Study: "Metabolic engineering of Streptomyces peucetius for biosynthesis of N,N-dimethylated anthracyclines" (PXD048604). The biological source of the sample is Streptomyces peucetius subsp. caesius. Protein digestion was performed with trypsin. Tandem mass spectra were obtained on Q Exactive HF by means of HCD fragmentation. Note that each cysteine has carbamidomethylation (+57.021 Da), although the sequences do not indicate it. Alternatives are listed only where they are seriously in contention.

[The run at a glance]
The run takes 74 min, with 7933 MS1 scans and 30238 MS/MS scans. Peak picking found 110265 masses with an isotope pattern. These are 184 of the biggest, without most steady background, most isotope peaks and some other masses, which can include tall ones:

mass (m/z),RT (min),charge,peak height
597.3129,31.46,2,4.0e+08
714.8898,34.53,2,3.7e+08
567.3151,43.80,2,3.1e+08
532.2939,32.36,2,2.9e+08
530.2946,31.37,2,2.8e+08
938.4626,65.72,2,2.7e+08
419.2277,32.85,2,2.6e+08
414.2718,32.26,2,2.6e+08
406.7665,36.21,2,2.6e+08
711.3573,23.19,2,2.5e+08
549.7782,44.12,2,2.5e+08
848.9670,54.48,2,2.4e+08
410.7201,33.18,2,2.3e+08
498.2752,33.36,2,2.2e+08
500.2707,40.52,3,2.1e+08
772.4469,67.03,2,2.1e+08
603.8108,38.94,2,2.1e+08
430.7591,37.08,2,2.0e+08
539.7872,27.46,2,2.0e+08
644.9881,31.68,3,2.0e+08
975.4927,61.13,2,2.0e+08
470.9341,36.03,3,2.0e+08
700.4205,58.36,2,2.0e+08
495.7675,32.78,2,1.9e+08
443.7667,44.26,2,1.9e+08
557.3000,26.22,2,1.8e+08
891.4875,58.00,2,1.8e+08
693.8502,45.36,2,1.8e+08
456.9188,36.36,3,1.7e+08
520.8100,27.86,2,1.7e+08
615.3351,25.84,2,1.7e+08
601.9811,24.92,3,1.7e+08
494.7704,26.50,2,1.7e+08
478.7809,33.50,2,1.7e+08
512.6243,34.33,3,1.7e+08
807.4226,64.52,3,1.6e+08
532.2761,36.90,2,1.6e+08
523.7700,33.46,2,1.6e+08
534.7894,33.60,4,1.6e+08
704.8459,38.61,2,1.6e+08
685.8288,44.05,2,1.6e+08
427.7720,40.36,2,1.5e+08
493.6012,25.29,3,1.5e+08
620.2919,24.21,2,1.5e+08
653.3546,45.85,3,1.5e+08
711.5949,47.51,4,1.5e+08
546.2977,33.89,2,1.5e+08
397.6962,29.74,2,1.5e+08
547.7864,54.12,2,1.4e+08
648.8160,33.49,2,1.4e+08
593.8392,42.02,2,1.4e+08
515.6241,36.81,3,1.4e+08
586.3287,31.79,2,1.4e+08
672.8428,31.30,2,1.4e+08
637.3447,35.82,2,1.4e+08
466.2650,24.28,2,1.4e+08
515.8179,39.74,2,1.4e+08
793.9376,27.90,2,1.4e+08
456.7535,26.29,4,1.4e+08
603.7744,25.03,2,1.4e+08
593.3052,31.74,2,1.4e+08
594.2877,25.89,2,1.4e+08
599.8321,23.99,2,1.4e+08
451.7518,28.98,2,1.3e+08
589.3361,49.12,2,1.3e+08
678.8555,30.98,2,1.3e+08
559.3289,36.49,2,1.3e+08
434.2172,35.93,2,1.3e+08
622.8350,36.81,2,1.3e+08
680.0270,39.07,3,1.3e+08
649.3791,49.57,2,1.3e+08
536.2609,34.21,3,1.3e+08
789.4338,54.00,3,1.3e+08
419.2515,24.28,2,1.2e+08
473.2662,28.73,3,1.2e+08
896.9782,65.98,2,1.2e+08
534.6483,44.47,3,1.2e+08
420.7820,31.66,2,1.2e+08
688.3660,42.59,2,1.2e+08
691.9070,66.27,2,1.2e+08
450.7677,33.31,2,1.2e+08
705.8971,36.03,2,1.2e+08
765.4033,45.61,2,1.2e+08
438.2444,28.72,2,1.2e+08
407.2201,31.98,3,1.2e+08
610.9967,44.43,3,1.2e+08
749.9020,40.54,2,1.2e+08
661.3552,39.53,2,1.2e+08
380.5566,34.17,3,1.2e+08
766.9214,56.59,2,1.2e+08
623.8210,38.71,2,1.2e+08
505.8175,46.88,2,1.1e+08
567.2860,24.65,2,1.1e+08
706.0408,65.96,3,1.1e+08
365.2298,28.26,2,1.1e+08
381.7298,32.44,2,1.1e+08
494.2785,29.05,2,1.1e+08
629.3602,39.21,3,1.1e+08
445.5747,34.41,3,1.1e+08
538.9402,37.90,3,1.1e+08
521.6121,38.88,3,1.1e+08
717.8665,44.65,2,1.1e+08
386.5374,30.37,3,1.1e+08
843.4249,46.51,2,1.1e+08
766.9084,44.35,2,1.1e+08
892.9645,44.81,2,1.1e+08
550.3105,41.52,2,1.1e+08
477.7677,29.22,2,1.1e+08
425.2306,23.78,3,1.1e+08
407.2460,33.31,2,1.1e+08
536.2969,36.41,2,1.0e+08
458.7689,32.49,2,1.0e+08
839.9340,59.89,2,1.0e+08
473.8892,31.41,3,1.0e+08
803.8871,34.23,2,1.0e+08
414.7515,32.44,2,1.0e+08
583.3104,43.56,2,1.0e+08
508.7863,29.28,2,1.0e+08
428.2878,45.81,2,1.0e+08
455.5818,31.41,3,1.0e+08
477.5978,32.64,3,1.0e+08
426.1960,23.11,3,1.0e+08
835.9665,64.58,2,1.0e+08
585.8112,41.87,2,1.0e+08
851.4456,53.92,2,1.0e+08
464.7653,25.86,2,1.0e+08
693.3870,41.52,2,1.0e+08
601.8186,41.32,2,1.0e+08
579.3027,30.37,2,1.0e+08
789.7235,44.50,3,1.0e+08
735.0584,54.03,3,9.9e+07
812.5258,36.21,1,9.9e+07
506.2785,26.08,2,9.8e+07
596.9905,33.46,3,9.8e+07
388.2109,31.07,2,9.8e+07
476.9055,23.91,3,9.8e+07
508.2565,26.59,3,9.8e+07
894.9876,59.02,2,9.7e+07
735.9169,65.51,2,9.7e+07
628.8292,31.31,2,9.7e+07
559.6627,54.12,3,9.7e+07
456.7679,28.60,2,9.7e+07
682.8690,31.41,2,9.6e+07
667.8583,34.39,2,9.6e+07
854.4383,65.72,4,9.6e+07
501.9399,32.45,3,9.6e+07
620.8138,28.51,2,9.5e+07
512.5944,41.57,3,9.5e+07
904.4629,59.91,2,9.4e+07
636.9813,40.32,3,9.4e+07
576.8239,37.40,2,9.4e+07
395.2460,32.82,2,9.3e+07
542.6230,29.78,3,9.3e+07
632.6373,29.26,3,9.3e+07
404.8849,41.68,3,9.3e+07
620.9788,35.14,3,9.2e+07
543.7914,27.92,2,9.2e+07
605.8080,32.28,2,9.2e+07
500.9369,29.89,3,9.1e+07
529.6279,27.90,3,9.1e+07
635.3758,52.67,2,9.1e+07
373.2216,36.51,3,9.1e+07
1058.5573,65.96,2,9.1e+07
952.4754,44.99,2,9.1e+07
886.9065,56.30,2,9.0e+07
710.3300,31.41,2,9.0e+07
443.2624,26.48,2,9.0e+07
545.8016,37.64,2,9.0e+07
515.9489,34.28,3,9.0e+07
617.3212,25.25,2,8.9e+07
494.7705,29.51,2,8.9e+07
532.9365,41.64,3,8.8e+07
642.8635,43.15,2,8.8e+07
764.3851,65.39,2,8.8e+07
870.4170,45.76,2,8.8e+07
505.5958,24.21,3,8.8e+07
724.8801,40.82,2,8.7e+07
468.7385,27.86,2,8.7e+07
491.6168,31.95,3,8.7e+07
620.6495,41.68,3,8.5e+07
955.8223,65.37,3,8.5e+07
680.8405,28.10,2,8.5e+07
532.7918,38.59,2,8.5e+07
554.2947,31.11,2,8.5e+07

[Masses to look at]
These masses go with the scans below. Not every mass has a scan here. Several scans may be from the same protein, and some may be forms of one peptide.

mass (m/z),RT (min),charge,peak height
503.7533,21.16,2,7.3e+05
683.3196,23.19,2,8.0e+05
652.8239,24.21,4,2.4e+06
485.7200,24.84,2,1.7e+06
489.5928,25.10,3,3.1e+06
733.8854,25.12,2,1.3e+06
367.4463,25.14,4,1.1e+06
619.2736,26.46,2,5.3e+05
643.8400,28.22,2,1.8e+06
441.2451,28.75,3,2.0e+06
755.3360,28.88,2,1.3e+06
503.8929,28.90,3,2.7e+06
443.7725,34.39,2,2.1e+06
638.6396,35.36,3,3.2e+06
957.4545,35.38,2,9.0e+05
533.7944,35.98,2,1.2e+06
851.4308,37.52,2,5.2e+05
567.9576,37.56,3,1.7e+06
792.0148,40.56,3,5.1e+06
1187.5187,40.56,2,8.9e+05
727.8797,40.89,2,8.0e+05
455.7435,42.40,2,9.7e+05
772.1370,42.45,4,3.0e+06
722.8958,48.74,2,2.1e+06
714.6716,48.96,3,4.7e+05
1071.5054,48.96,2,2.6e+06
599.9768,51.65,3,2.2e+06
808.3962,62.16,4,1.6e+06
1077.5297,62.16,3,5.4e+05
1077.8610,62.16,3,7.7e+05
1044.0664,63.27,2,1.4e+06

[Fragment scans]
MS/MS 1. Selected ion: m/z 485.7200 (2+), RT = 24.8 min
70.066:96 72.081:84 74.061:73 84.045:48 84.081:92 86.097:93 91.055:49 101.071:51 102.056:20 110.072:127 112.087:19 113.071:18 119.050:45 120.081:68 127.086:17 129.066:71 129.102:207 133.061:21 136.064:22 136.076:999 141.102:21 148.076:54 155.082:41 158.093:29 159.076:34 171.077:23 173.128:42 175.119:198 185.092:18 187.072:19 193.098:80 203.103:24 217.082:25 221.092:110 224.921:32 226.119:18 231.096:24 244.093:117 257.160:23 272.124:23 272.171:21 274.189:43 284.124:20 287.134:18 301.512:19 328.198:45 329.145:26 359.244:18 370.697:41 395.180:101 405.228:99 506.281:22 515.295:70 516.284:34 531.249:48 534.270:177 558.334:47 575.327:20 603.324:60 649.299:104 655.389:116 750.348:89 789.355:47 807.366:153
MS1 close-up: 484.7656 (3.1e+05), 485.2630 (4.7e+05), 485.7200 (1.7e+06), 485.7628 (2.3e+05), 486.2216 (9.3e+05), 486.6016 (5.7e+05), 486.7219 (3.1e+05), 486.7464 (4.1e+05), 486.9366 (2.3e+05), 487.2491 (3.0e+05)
Annotation:
mz,ion
72.081,immonium V
74.061,immonium T
84.045,immonium E-H2O
102.056,immonium E
112.087,immonium R-NH3
136.076,immonium Y
158.093,y1-NH3
159.076,internal-GT
175.119,y1
193.098,a2
217.082,internal-TD
221.092,b2
257.160,y2-NH3
274.189,y2
395.180,y7-H2O^2
405.228,y3
534.270,y4
649.299,y5
750.348,y6
789.355,y7-H2O
807.366,y7
Top candidate: YGTDEMVR, confident, 99%
From: Type VII secretion protein EccCa (eccCa, A0ABY6ID25)

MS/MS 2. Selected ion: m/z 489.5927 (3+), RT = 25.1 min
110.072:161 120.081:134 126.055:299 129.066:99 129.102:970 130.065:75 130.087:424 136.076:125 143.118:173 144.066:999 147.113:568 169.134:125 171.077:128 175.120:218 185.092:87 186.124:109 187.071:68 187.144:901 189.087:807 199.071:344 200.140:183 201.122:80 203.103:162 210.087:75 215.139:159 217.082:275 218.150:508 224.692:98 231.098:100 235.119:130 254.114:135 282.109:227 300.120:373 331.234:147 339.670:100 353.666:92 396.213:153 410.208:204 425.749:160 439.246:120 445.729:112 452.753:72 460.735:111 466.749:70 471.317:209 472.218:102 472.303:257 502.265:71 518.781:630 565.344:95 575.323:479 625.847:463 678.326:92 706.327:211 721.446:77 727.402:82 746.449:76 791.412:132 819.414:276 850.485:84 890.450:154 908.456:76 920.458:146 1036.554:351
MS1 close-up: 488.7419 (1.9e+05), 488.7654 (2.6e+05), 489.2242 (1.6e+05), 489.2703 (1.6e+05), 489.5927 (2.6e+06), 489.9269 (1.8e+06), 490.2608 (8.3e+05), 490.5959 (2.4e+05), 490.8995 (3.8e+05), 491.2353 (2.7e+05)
Annotation:
mz,ion
110.072,immonium H
129.102,y1-H2O
130.087,y1-NH3
147.113,y1
185.092,internal-TT-H2O
187.071,internal-GE
187.144,internal-TL-CO
189.087,a2
199.071,b2-H2O
200.140,y2-H2O
201.122,y2-NH3
203.103,internal-TT
215.139,internal-TL
217.082,b2
218.150,y2
235.119,internal-PH
300.120,b3-H2O
331.234,y3
425.749,y7^2
472.218,internal-GEER
518.781,y9^2
565.344,y5
575.323,y10^2
625.847,y11^2
721.446,y6
850.485,y7
1036.554,y9
Top candidate: DTTLGEERPHLAK, confident, 99%

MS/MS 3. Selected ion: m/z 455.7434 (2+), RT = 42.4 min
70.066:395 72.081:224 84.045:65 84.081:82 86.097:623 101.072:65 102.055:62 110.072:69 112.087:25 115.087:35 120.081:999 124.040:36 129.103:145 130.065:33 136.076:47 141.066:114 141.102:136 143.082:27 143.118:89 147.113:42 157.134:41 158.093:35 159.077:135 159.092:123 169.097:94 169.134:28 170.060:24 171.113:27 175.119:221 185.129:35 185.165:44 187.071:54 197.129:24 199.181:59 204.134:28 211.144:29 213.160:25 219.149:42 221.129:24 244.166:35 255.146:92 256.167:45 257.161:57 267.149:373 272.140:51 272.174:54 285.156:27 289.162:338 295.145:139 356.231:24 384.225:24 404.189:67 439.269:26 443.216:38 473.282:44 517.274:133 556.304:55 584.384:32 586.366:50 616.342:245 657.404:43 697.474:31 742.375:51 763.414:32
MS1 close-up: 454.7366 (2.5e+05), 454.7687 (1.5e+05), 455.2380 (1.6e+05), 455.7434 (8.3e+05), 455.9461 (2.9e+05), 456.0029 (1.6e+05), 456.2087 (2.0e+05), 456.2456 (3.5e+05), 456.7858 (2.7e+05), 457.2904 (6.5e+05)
Annotation:
mz,ion
72.081,immonium V
86.097,immonium L/I
112.087,immonium R-NH3
120.081,immonium F
158.093,y1-NH3
175.119,y1
185.165,internal-VI-CO
213.160,internal-VI
267.149,a2
289.162,y2
295.145,b2
404.189,y3
517.274,y4
616.342,y5
763.414,y6
Top candidate: FFVIDNR, confident, 99%
From: Type VII secretion protein EccCa (eccCa, A0ABY6ID25)

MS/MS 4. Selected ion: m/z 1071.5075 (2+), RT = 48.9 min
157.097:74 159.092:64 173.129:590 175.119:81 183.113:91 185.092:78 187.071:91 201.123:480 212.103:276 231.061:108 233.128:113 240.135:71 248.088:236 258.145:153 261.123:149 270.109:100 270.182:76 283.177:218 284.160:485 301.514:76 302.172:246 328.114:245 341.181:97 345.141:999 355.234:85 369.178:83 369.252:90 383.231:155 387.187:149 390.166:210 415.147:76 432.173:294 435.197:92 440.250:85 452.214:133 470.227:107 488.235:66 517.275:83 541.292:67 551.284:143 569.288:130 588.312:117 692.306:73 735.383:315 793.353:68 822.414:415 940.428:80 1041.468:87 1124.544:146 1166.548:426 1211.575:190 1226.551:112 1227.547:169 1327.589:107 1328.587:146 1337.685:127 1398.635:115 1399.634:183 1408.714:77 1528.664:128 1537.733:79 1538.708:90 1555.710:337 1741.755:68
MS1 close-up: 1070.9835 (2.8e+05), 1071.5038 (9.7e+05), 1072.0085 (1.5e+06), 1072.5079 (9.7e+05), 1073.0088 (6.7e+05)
Annotation:
mz,ion
157.097,internal-VG
173.129,a2
183.113,b2-H2O
185.092,internal-SP
187.071,internal-GE
201.123,b2
212.103,internal-PN
231.061,y2-NH3
233.128,internal-PY-CO
240.135,internal-TVG-H2O
248.088,y2
258.145,internal-TVG
261.123,internal-PY
283.177,internal-PGK
284.160,b3-H2O
302.172,b3
328.114,y3-NH3
345.141,y3
383.231,b4-H2O
387.187,internal-TVGE
390.166,internal-EPY
415.147,y4-NH3
432.173,y4
440.250,b5-H2O
517.275,internal-PGKFS
569.288,b6-H2O
588.312,internal-PGKFSA
1166.548,y11
1555.710,y14
Top candidate: TVTVGEPYEPGKFSAFSPND, fairly confident, 90%

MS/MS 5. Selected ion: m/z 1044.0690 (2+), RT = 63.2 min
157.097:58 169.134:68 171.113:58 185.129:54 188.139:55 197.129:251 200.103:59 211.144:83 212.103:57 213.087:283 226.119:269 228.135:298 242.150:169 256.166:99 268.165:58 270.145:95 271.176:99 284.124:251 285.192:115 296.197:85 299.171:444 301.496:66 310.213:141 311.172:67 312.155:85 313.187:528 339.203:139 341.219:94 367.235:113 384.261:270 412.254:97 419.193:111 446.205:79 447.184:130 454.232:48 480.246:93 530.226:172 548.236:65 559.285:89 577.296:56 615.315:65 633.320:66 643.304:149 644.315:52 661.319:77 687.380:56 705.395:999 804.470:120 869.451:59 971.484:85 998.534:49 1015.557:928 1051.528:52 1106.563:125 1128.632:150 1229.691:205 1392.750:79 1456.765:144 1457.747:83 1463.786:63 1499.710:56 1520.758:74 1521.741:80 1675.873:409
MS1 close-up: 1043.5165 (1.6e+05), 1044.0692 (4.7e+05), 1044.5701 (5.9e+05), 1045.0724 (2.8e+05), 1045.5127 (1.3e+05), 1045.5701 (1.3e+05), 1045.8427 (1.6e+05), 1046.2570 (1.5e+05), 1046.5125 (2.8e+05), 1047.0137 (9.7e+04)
Annotation:
mz,ion
242.150,internal-AIG
256.166,b3
284.124,internal-PDA
285.192,a4
311.172,internal-PNV
312.155,internal-VPD
313.187,b4
341.219,internal-AIGV
367.235,internal-IGVP
384.261,a5
412.254,b5
446.205,internal-PGSGF
548.236,internal-PDAYT
559.285,internal-PGSGFL
661.319,internal-PDAYTL
687.380,y7-H2O
705.395,y7
804.470,y8
998.534,y10-NH3
1015.557,y10
1128.632,y11
1229.691,y12
1392.750,y13
1463.786,y14
1675.873,y16
Top candidate: AAIGVPDAYTLPNVPGSGFLK, confident, 99%
From: Type VII secretion protein EccCa (eccCa, A0ABY6ID25)

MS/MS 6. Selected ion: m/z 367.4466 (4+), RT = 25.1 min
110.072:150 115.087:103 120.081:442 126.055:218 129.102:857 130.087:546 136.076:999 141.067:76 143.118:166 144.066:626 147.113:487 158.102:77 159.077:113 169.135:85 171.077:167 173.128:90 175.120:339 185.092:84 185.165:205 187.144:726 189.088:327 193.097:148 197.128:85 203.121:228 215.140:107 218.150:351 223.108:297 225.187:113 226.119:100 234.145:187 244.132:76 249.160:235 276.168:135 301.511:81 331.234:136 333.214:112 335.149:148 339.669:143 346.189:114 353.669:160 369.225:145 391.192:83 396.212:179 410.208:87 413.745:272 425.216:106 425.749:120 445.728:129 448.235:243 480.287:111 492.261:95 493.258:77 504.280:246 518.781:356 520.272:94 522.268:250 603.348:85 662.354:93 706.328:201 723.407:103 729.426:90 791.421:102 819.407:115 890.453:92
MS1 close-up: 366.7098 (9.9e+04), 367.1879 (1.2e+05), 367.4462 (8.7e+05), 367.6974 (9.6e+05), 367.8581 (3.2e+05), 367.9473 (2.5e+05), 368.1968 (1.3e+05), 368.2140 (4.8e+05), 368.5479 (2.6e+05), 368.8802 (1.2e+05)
Same neutral mass as scan 2, at another charge and at about the same time. The peaks in common include scan 2's y1, y2, y3, y7^2 and y9^2.
Annotation:
mz,ion
110.072,immonium H
129.102,y1-H2O
130.087,y1-NH3
147.113,y1
189.088,a2
218.150,y2
331.234,y3
346.189,y9^3
425.749,y7^2
518.781,y9^2
Top candidate: DTTLGEERPHLAK, fairly confident, 90%

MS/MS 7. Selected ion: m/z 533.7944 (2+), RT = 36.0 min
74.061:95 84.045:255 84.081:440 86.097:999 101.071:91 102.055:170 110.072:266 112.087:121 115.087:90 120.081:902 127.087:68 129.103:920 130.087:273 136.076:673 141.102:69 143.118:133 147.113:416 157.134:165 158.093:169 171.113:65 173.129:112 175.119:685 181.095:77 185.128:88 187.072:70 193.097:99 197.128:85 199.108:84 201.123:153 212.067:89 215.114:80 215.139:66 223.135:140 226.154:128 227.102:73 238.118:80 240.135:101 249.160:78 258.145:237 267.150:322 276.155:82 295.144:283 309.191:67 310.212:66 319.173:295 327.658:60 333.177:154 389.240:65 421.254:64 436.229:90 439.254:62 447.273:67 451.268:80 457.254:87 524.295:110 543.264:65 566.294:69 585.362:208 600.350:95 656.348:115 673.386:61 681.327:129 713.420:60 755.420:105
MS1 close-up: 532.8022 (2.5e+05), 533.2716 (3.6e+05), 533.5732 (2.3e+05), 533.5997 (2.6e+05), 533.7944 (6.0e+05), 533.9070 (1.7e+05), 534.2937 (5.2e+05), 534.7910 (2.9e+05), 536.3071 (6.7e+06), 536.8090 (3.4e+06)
Annotation:
mz,ion
86.097,immonium L/I
112.087,immonium R-NH3
120.081,immonium F
158.093,y1-NH3
175.119,y1
267.150,a2
295.144,b2
543.264,y4-NH3
656.348,y5-NH3
673.386,y5
755.420,y6-NH3
Top candidate: FFVIDNRR, tentative, 50%
From: Type VII secretion protein EccCa (eccCa, A0ABY6ID25), if the peptide is right

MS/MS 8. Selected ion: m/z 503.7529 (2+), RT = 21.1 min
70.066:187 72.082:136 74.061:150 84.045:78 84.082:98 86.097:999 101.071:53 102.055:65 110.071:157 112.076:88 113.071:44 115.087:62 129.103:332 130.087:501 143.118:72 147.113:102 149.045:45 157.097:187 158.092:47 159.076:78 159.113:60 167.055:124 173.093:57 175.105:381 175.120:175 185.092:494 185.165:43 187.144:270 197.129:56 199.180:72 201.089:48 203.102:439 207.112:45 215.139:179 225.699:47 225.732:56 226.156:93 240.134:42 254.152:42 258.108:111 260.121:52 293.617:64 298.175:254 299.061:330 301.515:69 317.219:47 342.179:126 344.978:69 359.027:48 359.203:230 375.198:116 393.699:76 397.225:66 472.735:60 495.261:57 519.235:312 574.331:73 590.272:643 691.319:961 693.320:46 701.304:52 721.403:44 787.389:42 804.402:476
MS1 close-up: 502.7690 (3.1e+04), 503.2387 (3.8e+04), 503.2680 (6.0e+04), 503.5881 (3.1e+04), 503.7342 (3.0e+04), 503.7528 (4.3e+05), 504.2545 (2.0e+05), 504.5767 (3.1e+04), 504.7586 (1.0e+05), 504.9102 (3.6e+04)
Annotation:
mz,ion
70.066,immonium P
74.061,a1
86.097,immonium L/I
158.092,y1-NH3
173.093,internal-TA
175.105,a2
175.120,y1
185.092,b2-H2O
187.144,internal-TL-CO
197.129,internal-TL-H2O
203.102,b2
215.139,internal-TL
260.121,y4^2
298.175,b3-H2O
342.179,y3-NH3
359.203,y3
393.699,y7-H2O^2
519.235,y4
590.272,y5
691.319,y6
804.402,y7
Top candidate: TTLTACPSR, confident, 99%
From: ABC transporter permease subunit (OGH68_25155, A0ABY6ILL1)

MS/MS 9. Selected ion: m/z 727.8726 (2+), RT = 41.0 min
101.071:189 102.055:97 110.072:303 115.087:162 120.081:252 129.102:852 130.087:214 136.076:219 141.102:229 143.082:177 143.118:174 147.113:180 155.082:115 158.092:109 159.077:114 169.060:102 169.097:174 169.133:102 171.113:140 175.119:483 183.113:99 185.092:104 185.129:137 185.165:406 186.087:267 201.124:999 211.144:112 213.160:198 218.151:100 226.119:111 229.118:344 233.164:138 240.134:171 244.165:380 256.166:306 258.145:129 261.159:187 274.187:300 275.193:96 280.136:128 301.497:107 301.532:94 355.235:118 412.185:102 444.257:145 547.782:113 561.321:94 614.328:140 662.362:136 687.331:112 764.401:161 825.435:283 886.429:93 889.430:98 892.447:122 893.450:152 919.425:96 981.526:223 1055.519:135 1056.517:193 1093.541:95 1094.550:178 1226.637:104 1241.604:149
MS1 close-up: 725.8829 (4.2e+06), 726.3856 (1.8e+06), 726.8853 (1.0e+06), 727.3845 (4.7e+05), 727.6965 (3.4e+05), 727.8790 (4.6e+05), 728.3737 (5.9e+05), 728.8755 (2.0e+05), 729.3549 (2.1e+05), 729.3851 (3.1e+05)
Annotation:
mz,ion
102.055,immonium E
129.102,y1-H2O
130.087,y1-NH3
136.076,immonium Y
147.113,y1
201.124,a2
229.118,b2
258.145,y2-H2O
561.321,y5
825.435,y7
981.526,y9
1226.637,y12
Top candidate: DLSGTGVTYTALEK, fairly confident, 90%
From: NADH-quinone oxidoreductase (OGH68_21240, A0ABY6I9P7)
Further peaks fit a co-eluting peptide: AALVLSEPAAGDEAAQDADAAPK [z=3] - b2 143.082, y2 244.165, b3 256.166, b4 355.235, y7 687.331, y9 886.429

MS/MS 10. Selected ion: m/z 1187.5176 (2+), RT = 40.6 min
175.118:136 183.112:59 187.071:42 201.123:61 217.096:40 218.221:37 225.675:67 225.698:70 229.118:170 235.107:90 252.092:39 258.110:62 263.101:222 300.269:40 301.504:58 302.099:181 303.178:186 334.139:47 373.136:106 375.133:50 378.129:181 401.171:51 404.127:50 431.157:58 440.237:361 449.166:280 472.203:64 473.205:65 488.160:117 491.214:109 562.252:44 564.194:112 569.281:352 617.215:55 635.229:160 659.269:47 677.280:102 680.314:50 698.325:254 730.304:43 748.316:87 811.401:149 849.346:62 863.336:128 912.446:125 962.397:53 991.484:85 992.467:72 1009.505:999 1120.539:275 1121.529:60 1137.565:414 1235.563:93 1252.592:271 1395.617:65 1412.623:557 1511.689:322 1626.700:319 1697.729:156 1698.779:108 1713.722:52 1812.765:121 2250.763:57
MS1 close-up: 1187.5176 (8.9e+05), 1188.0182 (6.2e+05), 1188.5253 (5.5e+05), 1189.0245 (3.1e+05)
Annotation:
mz,ion
175.118,y1
187.071,internal-DA
201.123,a2
229.118,b2
235.107,internal-DF-CO
258.110,internal-ADA
263.101,internal-DF
302.099,internal-DAD
303.178,y2
334.139,internal-FDA
373.136,internal-DADA
375.133,internal-DVC
378.129,internal-DFD
440.237,y3
449.166,internal-DFDA
473.205,b4-H2O
491.214,b4
562.252,b5
569.281,y4
659.269,b6-H2O
677.280,b6
680.314,y5-H2O
698.325,y5
730.304,b7-H2O
748.316,b7
811.401,y6
863.336,b8
912.446,y7
962.397,b9
991.484,y8-H2O
992.467,y8-NH3
1009.505,y8
1120.539,y9-NH3
1137.565,y9
1235.563,y10-NH3
1252.592,y10
1395.617,y11-NH3
1412.623,y11
1511.689,y12
1626.700,y13
1697.729,y14
1812.765,y15
Top candidate: IDFDADADVCDQPTLEEHQR, confident, 99%

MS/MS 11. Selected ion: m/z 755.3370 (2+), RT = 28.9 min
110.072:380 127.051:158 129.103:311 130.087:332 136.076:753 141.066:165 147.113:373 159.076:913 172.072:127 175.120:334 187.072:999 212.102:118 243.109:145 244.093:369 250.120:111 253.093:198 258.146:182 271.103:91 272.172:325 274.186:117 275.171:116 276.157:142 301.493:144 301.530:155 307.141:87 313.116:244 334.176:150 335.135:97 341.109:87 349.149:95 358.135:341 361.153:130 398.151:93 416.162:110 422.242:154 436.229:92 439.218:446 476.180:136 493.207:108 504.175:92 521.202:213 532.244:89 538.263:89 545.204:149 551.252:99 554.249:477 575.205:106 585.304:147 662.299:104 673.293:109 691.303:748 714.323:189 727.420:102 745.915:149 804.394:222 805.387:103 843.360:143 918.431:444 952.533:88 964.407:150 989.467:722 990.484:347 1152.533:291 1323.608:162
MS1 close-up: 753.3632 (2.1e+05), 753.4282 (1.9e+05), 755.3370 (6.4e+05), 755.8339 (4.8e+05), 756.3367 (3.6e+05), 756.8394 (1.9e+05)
Annotation:
mz,ion
110.072,immonium H
129.103,y1-H2O
130.087,y1-NH3
136.076,immonium Y
147.113,y1
159.076,a2
172.072,internal-GN
187.072,b2
243.109,internal-AGN
244.093,b3
253.093,internal-HD
258.146,y2-H2O
276.157,y2
335.135,internal-GNY
341.109,b4-NH3
349.149,internal-NYA
358.135,b4
436.229,internal-ANIH
439.218,y3
493.207,a5
504.175,b5-NH3
521.202,b5
545.204,internal-HDYE
554.249,y4
575.205,b6-NH3
662.299,y11^2
673.293,y5-H2O
691.303,y5
804.394,y6
918.431,y7
989.467,y8
1152.533,y9
1323.608,y11
Top candidate: DAGNYANIHDYEK, confident, 99%
From: Type VII secretion protein EccCa (eccCa, A0ABY6ID25)

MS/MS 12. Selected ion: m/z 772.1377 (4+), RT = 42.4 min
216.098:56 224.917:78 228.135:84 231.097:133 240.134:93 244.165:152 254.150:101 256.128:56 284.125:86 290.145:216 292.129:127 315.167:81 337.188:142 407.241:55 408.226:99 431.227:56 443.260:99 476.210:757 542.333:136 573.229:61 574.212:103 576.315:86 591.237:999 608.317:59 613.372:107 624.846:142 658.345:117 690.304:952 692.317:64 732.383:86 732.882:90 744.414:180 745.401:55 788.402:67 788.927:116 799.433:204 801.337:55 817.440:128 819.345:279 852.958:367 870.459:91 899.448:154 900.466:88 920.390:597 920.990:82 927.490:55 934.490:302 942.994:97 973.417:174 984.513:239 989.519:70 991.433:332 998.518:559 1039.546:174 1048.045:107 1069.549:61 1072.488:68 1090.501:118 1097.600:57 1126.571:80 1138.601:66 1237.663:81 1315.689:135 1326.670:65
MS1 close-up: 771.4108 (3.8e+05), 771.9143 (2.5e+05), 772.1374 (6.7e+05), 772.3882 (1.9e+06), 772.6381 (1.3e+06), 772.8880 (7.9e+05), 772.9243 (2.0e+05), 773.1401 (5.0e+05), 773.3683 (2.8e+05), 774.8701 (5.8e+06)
Annotation:
mz,ion
216.098,internal-TN
228.135,internal-QV
231.097,internal-TE
290.145,y2
292.129,internal-YQ
315.167,internal-TNV
443.260,b4
476.210,y4
542.333,b5
573.229,y5-H2O
574.212,y5-NH3
591.237,y5
613.372,b6
690.304,y6
732.383,b15^2
732.882,b15^2 isotope
788.927,b16^2
799.433,b8
801.337,y7-H2O
817.440,b17^2
819.345,y7
852.958,b18^2
870.459,b9
920.390,y8
927.490,b10
934.490,b19^2
973.417,y9-H2O
984.513,b11
989.519,b20-H2O^2
991.433,y9
998.518,b20^2
1039.546,b21-NH3^2
1048.045,b21^2
1072.488,y10-H2O
1090.501,y10
1097.600,b12
Top candidate: KTNVVAGEAGGITQHIGAYQVATEVN(deam)GEDR, confident, 99%

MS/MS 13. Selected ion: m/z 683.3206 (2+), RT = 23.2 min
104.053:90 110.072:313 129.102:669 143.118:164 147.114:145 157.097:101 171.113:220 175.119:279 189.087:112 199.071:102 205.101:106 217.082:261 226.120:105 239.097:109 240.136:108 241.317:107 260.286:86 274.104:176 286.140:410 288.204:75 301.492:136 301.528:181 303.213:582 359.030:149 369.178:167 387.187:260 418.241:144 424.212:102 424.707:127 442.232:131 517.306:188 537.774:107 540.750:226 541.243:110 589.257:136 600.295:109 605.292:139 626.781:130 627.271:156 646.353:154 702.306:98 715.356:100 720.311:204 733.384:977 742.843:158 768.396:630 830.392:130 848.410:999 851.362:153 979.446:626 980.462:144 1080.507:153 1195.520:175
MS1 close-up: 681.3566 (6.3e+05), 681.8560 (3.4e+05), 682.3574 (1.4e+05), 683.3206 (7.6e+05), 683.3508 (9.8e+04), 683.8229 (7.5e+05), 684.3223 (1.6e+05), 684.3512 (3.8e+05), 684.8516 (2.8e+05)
Annotation:
mz,ion
104.053,immonium M
129.102,y1-H2O
143.118,a2
147.114,y1
171.113,b2
189.087,internal-DT-CO
199.071,internal-DT-H2O
217.082,internal-DT
274.104,internal-GDT
286.140,b3
303.213,y2
369.178,b4-H2O
387.187,b4
418.241,y3
424.707,y7^2
517.306,y4
540.750,y9^2
589.257,y10-H2O^2
626.781,y11^2
646.353,y5
733.384,y6
830.392,y7-H2O
848.410,y7
979.446,y8
1080.507,y9
1195.520,y10
Top candidate: LGDTMDSEVDRK, confident, 99%
From: Type VII secretion protein EccCa (eccCa, A0ABY6ID25)

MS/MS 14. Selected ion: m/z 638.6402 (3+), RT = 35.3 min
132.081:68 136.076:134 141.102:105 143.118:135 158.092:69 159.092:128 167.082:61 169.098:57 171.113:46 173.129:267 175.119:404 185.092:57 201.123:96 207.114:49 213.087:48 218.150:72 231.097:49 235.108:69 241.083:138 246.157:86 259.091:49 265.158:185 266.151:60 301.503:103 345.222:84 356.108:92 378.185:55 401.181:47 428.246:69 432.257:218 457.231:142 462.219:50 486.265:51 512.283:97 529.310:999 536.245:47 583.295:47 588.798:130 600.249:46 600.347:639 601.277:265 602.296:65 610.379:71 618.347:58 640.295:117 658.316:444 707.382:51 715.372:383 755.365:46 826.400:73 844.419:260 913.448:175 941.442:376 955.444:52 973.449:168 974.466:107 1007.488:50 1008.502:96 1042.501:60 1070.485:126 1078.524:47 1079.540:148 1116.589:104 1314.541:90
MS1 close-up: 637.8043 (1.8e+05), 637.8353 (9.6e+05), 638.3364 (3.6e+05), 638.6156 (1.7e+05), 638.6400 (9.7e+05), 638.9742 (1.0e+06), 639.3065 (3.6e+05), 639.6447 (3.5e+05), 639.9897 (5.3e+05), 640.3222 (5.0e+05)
Annotation:
mz,ion
141.102,internal-AP-CO
143.118,internal-VA-CO
158.092,y1-NH3
159.092,immonium W
167.082,internal-PS-H2O
169.098,internal-AP
171.113,internal-VA
173.129,a2
175.119,y1
185.092,internal-PS
201.123,b2
231.097,internal-EE-CO
241.083,internal-EE-H2O
246.157,y2
259.091,internal-EE
265.158,y5^2
345.222,y3
378.185,b7^2
432.257,y4
462.219,b8-H2O^2
486.265,b4
512.283,y5-NH3
529.310,y5
600.347,y6
640.295,b6-H2O
658.316,b6
715.372,y7
755.365,b7
826.400,y8-H2O
844.419,y8
913.448,a8
941.442,b8
955.444,y9-H2O
973.449,y9
1070.485,b9
1314.541,b11
Top candidate: TVREDGPWEEDAPSVAR, confident, 99%

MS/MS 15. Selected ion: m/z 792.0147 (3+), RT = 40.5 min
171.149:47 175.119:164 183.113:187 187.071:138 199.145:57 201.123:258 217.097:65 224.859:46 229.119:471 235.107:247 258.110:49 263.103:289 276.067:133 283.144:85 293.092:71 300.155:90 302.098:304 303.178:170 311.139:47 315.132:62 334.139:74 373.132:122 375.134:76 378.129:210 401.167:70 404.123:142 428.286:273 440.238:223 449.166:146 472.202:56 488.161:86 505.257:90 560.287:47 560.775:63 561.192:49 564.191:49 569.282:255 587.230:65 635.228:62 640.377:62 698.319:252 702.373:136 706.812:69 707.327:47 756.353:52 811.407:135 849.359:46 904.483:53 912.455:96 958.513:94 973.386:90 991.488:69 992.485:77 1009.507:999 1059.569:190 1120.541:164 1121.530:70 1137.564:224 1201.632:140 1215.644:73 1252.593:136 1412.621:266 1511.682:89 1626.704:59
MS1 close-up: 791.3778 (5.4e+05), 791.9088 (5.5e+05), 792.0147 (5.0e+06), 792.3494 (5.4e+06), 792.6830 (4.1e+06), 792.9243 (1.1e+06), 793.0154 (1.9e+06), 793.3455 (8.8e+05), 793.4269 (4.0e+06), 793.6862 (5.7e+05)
Same neutral mass as scan 10, in a different charge state and at about the same time. Recurring here: that scan's y6, y7, y8, y9, y10, y11, y12 and y13.
Annotation:
mz,ion
175.119,y1
187.071,internal-DA
201.123,a2
229.119,b2
235.107,internal-DF-CO
258.110,internal-ADA
263.103,internal-DF
276.067,internal-CD
302.098,internal-DAD
303.178,y2
334.139,internal-FDA
375.134,internal-DVC
378.129,internal-DFD
401.167,internal-DADV
404.123,internal-CDQ
440.238,y3
449.166,internal-DFDA
505.257,y8^2
560.287,y9-H2O^2
560.775,y9-NH3^2
569.282,y4
698.319,y5
706.812,y11^2
756.353,y12^2
811.407,y6
912.455,y7
991.488,y8-H2O
992.485,y8-NH3
1009.507,y8
1120.541,y9-NH3
1137.564,y9
1252.593,y10
1412.621,y11
1511.682,y12
1626.704,y13
Top candidate: IDFDADADVCDQPTLEEHQR, confident, 99%

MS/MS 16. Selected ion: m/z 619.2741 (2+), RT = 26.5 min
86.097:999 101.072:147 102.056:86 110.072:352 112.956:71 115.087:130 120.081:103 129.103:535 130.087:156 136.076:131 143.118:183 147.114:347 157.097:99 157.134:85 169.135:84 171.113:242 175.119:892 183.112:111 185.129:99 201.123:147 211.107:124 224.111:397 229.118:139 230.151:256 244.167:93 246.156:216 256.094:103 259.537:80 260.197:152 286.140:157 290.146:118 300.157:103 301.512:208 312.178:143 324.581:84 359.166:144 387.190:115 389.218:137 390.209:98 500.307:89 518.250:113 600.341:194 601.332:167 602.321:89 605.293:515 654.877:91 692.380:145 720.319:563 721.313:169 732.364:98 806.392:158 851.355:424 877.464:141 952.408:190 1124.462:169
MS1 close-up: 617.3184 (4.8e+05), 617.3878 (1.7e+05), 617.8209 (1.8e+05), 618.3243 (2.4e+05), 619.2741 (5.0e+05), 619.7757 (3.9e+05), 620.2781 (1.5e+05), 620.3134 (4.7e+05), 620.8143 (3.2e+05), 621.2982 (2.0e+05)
Compared with scan 13, the neutral mass is about 128.09 Da lighter. Shared peaks include that scan's b2, b3 and b4. Shifted by that mass: scan 13's y2 to 175.119 (y1 here), y3 to 290.146 (y2 here), y4 to 389.218 (y3 here), y5 to 518.250 (y4 here), y6 to 605.293 (y5 here).
Annotation:
mz,ion
86.097,immonium L/I
102.056,immonium E
143.118,a2
171.113,b2
175.119,y1
201.123,internal-EV-CO
211.107,internal-EV-H2O
229.118,internal-EV
286.140,b3
290.146,y2
387.190,b4
389.218,y3
518.250,y4
605.293,y5
720.319,y6
851.355,y7
952.408,y8
1124.462,y10
Top candidate: LGDTMDSEVDR, confident, 99%
From: Type VII secretion protein EccCa (eccCa, A0ABY6ID25)

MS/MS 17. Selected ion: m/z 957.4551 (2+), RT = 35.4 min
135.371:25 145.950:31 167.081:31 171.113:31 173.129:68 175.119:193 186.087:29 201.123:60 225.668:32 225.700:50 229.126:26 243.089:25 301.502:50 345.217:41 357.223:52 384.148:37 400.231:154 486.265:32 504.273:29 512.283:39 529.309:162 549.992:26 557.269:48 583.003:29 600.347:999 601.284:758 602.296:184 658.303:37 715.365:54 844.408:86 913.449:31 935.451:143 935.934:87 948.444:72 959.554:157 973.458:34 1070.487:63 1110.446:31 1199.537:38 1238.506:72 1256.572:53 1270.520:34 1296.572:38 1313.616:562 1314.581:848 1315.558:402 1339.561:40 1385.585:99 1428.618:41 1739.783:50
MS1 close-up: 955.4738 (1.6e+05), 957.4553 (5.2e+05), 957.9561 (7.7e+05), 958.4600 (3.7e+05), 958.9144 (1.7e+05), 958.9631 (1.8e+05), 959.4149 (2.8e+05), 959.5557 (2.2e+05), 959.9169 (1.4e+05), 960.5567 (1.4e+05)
Same neutral mass as scan 14, at another charge and at about the same time. Recurring here: that scan's b6, b9, y1, y5, y6, y7, y8 and y9.
Annotation:
mz,ion
171.113,internal-VA
173.129,a2
175.119,y1
201.123,b2
229.126,y2-NH3
357.223,b3
486.265,b4
512.283,y5-NH3
529.309,y5
600.347,y6
601.284,b5
658.303,b6
715.365,y7
844.408,y8
948.444,parent-H2O^2
973.458,y9
1070.487,b9
1199.537,b10
1256.572,y11
1296.572,b11-H2O
1313.616,y12
1314.581,b11
1385.585,b12
1428.618,y13
1739.783,b16
Top candidate: TVREDGPWEEDAPSVAR, confident, 99%

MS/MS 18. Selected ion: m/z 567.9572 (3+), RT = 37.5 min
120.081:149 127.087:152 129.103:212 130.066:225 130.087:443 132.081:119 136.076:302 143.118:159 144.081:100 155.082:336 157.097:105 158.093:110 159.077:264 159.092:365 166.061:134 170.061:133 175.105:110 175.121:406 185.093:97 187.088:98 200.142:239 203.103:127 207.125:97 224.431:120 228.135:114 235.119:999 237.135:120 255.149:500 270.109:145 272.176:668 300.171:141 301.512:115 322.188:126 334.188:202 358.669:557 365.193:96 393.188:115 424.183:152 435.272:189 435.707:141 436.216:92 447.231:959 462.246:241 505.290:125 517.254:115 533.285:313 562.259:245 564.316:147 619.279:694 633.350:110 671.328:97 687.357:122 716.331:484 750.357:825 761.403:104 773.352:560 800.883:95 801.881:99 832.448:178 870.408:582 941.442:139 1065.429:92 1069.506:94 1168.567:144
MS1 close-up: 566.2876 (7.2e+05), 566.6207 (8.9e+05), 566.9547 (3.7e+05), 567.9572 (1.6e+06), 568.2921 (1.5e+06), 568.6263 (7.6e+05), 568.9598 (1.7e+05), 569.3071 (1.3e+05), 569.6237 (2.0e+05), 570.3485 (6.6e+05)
Annotation:
mz,ion
127.087,internal-PG-CO
155.082,internal-PG
158.093,y1-NH3
159.092,immonium W
175.121,y1
207.125,internal-PH-CO
228.135,internal-VQ
235.119,internal-PH
237.135,internal-HV
270.109,internal-PGD
272.176,a2
300.171,b2
334.188,internal-PHV
358.669,y8^2
365.193,internal-HVQ
424.183,internal-PGPGD
435.707,y10^2
447.231,y5
462.246,internal-PHVQ
533.285,b10-H2O^2
562.259,y6
619.279,y7
633.350,b5
716.331,y8
761.403,b6
773.352,y9
832.448,b7
870.408,y10
941.442,y11
1069.506,y12
1168.567,y13
Top candidate: WLPHVQAPGPGDGAGSR, confident, 99%
From: Type VII secretion protein EccCa (eccCa, A0ABY6ID25)

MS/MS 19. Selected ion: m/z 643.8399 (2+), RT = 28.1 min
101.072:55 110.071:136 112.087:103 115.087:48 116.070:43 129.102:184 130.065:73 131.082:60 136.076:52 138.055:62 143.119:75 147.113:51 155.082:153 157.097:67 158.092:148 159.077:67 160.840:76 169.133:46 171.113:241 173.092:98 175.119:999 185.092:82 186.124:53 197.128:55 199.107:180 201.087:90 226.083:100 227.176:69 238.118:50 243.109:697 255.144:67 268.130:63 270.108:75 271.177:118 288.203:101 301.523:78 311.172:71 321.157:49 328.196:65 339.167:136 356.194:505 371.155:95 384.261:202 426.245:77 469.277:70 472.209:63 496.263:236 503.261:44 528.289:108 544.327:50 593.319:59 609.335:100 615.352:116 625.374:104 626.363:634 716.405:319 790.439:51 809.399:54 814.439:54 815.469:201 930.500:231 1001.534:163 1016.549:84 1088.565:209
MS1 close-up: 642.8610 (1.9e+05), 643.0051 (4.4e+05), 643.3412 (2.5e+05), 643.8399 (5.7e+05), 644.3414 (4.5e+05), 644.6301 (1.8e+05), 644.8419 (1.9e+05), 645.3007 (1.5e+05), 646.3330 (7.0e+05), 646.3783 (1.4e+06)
Annotation:
mz,ion
101.072,immonium Q
112.087,immonium R-NH3
158.092,y1-NH3
171.113,a2
175.119,y1
199.107,b2
268.130,b3-H2O
271.177,y2-NH3
288.203,y2
339.167,b4-H2O
371.155,internal-PSAD
472.209,b5
544.327,y4
593.319,y11^2
615.352,y5
716.405,y6
815.469,y7
930.500,y8
1001.534,y9
1088.565,y10
Top candidate: TPSADVTAQQLR, confident, 99%
From: Type VII secretion protein EccCa (eccCa, A0ABY6ID25)

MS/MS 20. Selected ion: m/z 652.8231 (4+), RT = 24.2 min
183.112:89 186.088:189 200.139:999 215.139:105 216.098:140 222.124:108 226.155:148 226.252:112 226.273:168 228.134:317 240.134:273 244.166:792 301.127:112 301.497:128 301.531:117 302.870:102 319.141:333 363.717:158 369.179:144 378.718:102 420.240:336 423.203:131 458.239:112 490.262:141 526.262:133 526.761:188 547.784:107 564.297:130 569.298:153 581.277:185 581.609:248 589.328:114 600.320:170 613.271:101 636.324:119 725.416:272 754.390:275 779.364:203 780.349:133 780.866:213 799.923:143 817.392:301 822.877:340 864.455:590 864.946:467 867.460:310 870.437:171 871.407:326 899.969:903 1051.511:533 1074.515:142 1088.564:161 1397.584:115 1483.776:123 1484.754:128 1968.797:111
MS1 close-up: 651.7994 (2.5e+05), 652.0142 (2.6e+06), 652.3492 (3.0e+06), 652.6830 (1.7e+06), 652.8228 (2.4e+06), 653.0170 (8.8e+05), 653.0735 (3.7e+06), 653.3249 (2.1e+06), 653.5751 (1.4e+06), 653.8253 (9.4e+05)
Annotation: none
Top candidate: no peptide assigned

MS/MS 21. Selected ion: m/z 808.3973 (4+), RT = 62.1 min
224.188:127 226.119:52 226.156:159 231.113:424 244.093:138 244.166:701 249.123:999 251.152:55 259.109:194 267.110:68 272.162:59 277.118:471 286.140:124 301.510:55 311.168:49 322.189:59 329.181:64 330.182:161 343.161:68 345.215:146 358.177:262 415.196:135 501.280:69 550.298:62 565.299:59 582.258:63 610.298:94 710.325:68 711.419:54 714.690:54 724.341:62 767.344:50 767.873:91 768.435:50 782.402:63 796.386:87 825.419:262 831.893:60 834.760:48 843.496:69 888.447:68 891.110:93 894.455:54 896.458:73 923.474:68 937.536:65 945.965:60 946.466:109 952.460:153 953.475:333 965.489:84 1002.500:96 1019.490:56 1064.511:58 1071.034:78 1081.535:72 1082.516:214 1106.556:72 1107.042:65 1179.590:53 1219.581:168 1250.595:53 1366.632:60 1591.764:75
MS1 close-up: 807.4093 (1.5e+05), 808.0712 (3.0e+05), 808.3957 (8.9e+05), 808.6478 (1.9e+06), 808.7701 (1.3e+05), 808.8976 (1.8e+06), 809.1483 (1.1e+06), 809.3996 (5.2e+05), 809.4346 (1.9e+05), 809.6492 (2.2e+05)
Annotation:
mz,ion
226.119,internal-AGP
226.156,y2-H2O
244.093,internal-GEG
244.166,y2
249.123,a2
251.152,internal-HL
259.109,b2-H2O
267.110,internal-HE
272.162,internal-GIT
277.118,b2
286.140,internal-VGE
322.189,internal-AHL
343.161,internal-VGEG
345.215,y3
358.177,b3-H2O
415.196,b4-H2O
565.299,y5
582.258,internal-PYGYT
610.298,y11^2
767.873,y14^2
796.386,y15^2
825.419,y7
831.893,y16^2
888.447,y17^2
896.458,y8
945.965,y18^2
946.466,y18^2 isotope
952.460,y27^3
953.475,y9
1002.500,y19^2
1019.490,b9
1064.511,y10-H2O
1071.034,y20^2
1082.516,y10
1106.556,y21^2
1219.581,y11
1366.632,y12
1591.764,y15
Top candidate: EFVGEGITWAHLDIAGPAFHEGAPYGYTPK, confident, 99%

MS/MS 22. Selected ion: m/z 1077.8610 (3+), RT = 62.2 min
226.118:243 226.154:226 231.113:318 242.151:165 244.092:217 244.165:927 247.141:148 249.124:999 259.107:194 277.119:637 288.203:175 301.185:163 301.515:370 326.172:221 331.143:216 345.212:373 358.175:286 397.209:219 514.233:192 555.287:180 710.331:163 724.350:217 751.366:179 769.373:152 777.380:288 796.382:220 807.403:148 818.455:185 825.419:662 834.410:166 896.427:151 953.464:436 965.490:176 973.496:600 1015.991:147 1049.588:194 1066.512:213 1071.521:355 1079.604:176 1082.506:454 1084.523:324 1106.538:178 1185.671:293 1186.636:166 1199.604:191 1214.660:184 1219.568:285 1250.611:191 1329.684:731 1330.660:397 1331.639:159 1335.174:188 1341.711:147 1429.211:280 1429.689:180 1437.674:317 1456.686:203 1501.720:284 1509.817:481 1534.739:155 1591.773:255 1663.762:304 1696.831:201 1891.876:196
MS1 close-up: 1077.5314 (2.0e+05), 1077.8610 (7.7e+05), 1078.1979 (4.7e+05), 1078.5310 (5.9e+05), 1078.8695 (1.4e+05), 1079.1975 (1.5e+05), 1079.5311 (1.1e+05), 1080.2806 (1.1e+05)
Annotation:
mz,ion
226.118,internal-AGP
226.154,y2-H2O
242.151,internal-IAG
244.092,internal-GEG
244.165,y2
249.124,a2
259.107,b2-H2O
277.119,b2
345.212,y3
358.175,b3-H2O
710.331,y13-H2O^2
796.382,y15^2
807.403,y7-H2O
825.419,y7
953.464,y9
1071.521,parent-H2O^3
1082.506,y10
1106.538,y21^2
1199.604,y22^2
1219.568,y11
1335.174,y25^2
1437.674,y13
1534.739,y14
1591.773,y15
1696.831,b16
Top candidate: EFVGEGITWAHLDIAGPAFHEGAPYGYTPK at M+1, fairly confident, 90%

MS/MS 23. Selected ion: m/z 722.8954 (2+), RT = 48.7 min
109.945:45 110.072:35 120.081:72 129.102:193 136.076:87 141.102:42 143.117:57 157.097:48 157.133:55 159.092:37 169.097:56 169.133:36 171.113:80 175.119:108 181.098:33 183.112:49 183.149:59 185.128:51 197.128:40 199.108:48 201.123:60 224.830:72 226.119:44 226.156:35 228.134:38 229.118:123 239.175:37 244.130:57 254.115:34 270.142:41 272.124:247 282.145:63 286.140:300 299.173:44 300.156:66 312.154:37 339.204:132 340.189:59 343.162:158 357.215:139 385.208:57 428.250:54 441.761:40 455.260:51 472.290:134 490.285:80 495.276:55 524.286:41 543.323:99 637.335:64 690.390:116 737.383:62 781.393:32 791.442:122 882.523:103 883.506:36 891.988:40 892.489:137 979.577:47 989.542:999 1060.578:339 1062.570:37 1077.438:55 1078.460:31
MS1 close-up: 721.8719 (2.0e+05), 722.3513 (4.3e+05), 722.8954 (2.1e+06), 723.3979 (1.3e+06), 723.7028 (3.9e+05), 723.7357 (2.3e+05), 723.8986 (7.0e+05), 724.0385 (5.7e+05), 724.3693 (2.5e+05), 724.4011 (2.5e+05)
Annotation:
mz,ion
120.081,immonium F
129.102,internal-GV-CO
141.102,internal-AP-CO
143.117,internal-VA-CO
157.097,internal-GV
169.097,internal-AP
171.113,internal-VA
175.119,y1
181.098,internal-PT-H2O
199.108,internal-PT
201.123,a2
228.134,internal-GVA
229.118,b2
272.124,internal-DGV
282.145,internal-PTT-H2O
286.140,b3
300.156,internal-PTT
343.162,internal-DGVA
357.215,a4
385.208,b4
455.260,y4-NH3
472.290,y4
495.276,y9^2
543.323,y5
690.390,y6
737.383,b8-H2O
791.442,y7
892.489,y8
989.542,y9
1060.578,y10
Top candidate: LDGVAPTTFAPLSR, confident, 99%

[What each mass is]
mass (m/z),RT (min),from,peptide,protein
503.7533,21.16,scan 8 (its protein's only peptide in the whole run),TTLTACPSR,ABC transporter permease subunit (A0ABY6ILL1) (rests on one peptide)
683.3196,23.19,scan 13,LGDTMDSEVDRK,eccCa
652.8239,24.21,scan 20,unknown,-
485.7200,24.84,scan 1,YGTDEMVR,eccCa
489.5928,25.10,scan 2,DTTLGEERPHLAK,-
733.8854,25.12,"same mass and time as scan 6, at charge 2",DTTLGEERPHLAK,-
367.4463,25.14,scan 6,DTTLGEERPHLAK,-
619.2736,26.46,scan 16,LGDTMDSEVDR,eccCa
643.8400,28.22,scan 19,TPSADVTAQQLR,eccCa
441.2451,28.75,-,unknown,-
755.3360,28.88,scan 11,DAGNYANIHDYEK,eccCa
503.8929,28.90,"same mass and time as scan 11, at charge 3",DAGNYANIHDYEK,eccCa
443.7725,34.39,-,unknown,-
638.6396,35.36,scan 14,TVREDGPWEEDAPSVAR,-
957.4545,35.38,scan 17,TVREDGPWEEDAPSVAR,-
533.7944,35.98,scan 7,FFVIDNRR (only a guess),"eccCa, if the peptide is right"
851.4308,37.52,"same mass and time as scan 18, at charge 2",WLPHVQAPGPGDGAGSR,eccCa
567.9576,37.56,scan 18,WLPHVQAPGPGDGAGSR,eccCa
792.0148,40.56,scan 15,IDFDADADVCDQPTLEEHQR,-
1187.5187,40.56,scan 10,IDFDADADVCDQPTLEEHQR,-
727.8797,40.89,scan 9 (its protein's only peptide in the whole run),DLSGTGVTYTALEK,NADH-quinone oxidoreductase (A0ABY6I9P7) (rests on one peptide)
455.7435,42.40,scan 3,FFVIDNR,eccCa
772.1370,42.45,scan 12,KTNVVAGEAGGITQHIGAYQVATEVN(deam)GEDR,-
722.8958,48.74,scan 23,LDGVAPTTFAPLSR,-
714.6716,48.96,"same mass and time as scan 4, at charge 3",TVTVGEPYEPGKFSAFSPND,-
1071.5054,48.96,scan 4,TVTVGEPYEPGKFSAFSPND,-
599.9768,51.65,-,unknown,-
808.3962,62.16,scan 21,EFVGEGITWAHLDIAGPAFHEGAPYGYTPK,-
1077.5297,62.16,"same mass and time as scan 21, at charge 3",EFVGEGITWAHLDIAGPAFHEGAPYGYTPK,-
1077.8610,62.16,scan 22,EFVGEGITWAHLDIAGPAFHEGAPYGYTPK at M+1,-
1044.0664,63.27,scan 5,AAIGVPDAYTLPNVPGSGFLK,eccCa

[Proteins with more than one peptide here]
- Scans 1, 3, 5, 11, 13, 16, 18 and 19: 8 peptides of Type VII secretion protein EccCa (eccCa, A0ABY6ID25). These scans cover residues 260-276, 555-567, 651-679, 1001-1012, 1149-1155 and 1192-1203 of its 1322 residues. Scan 7 may belong here too.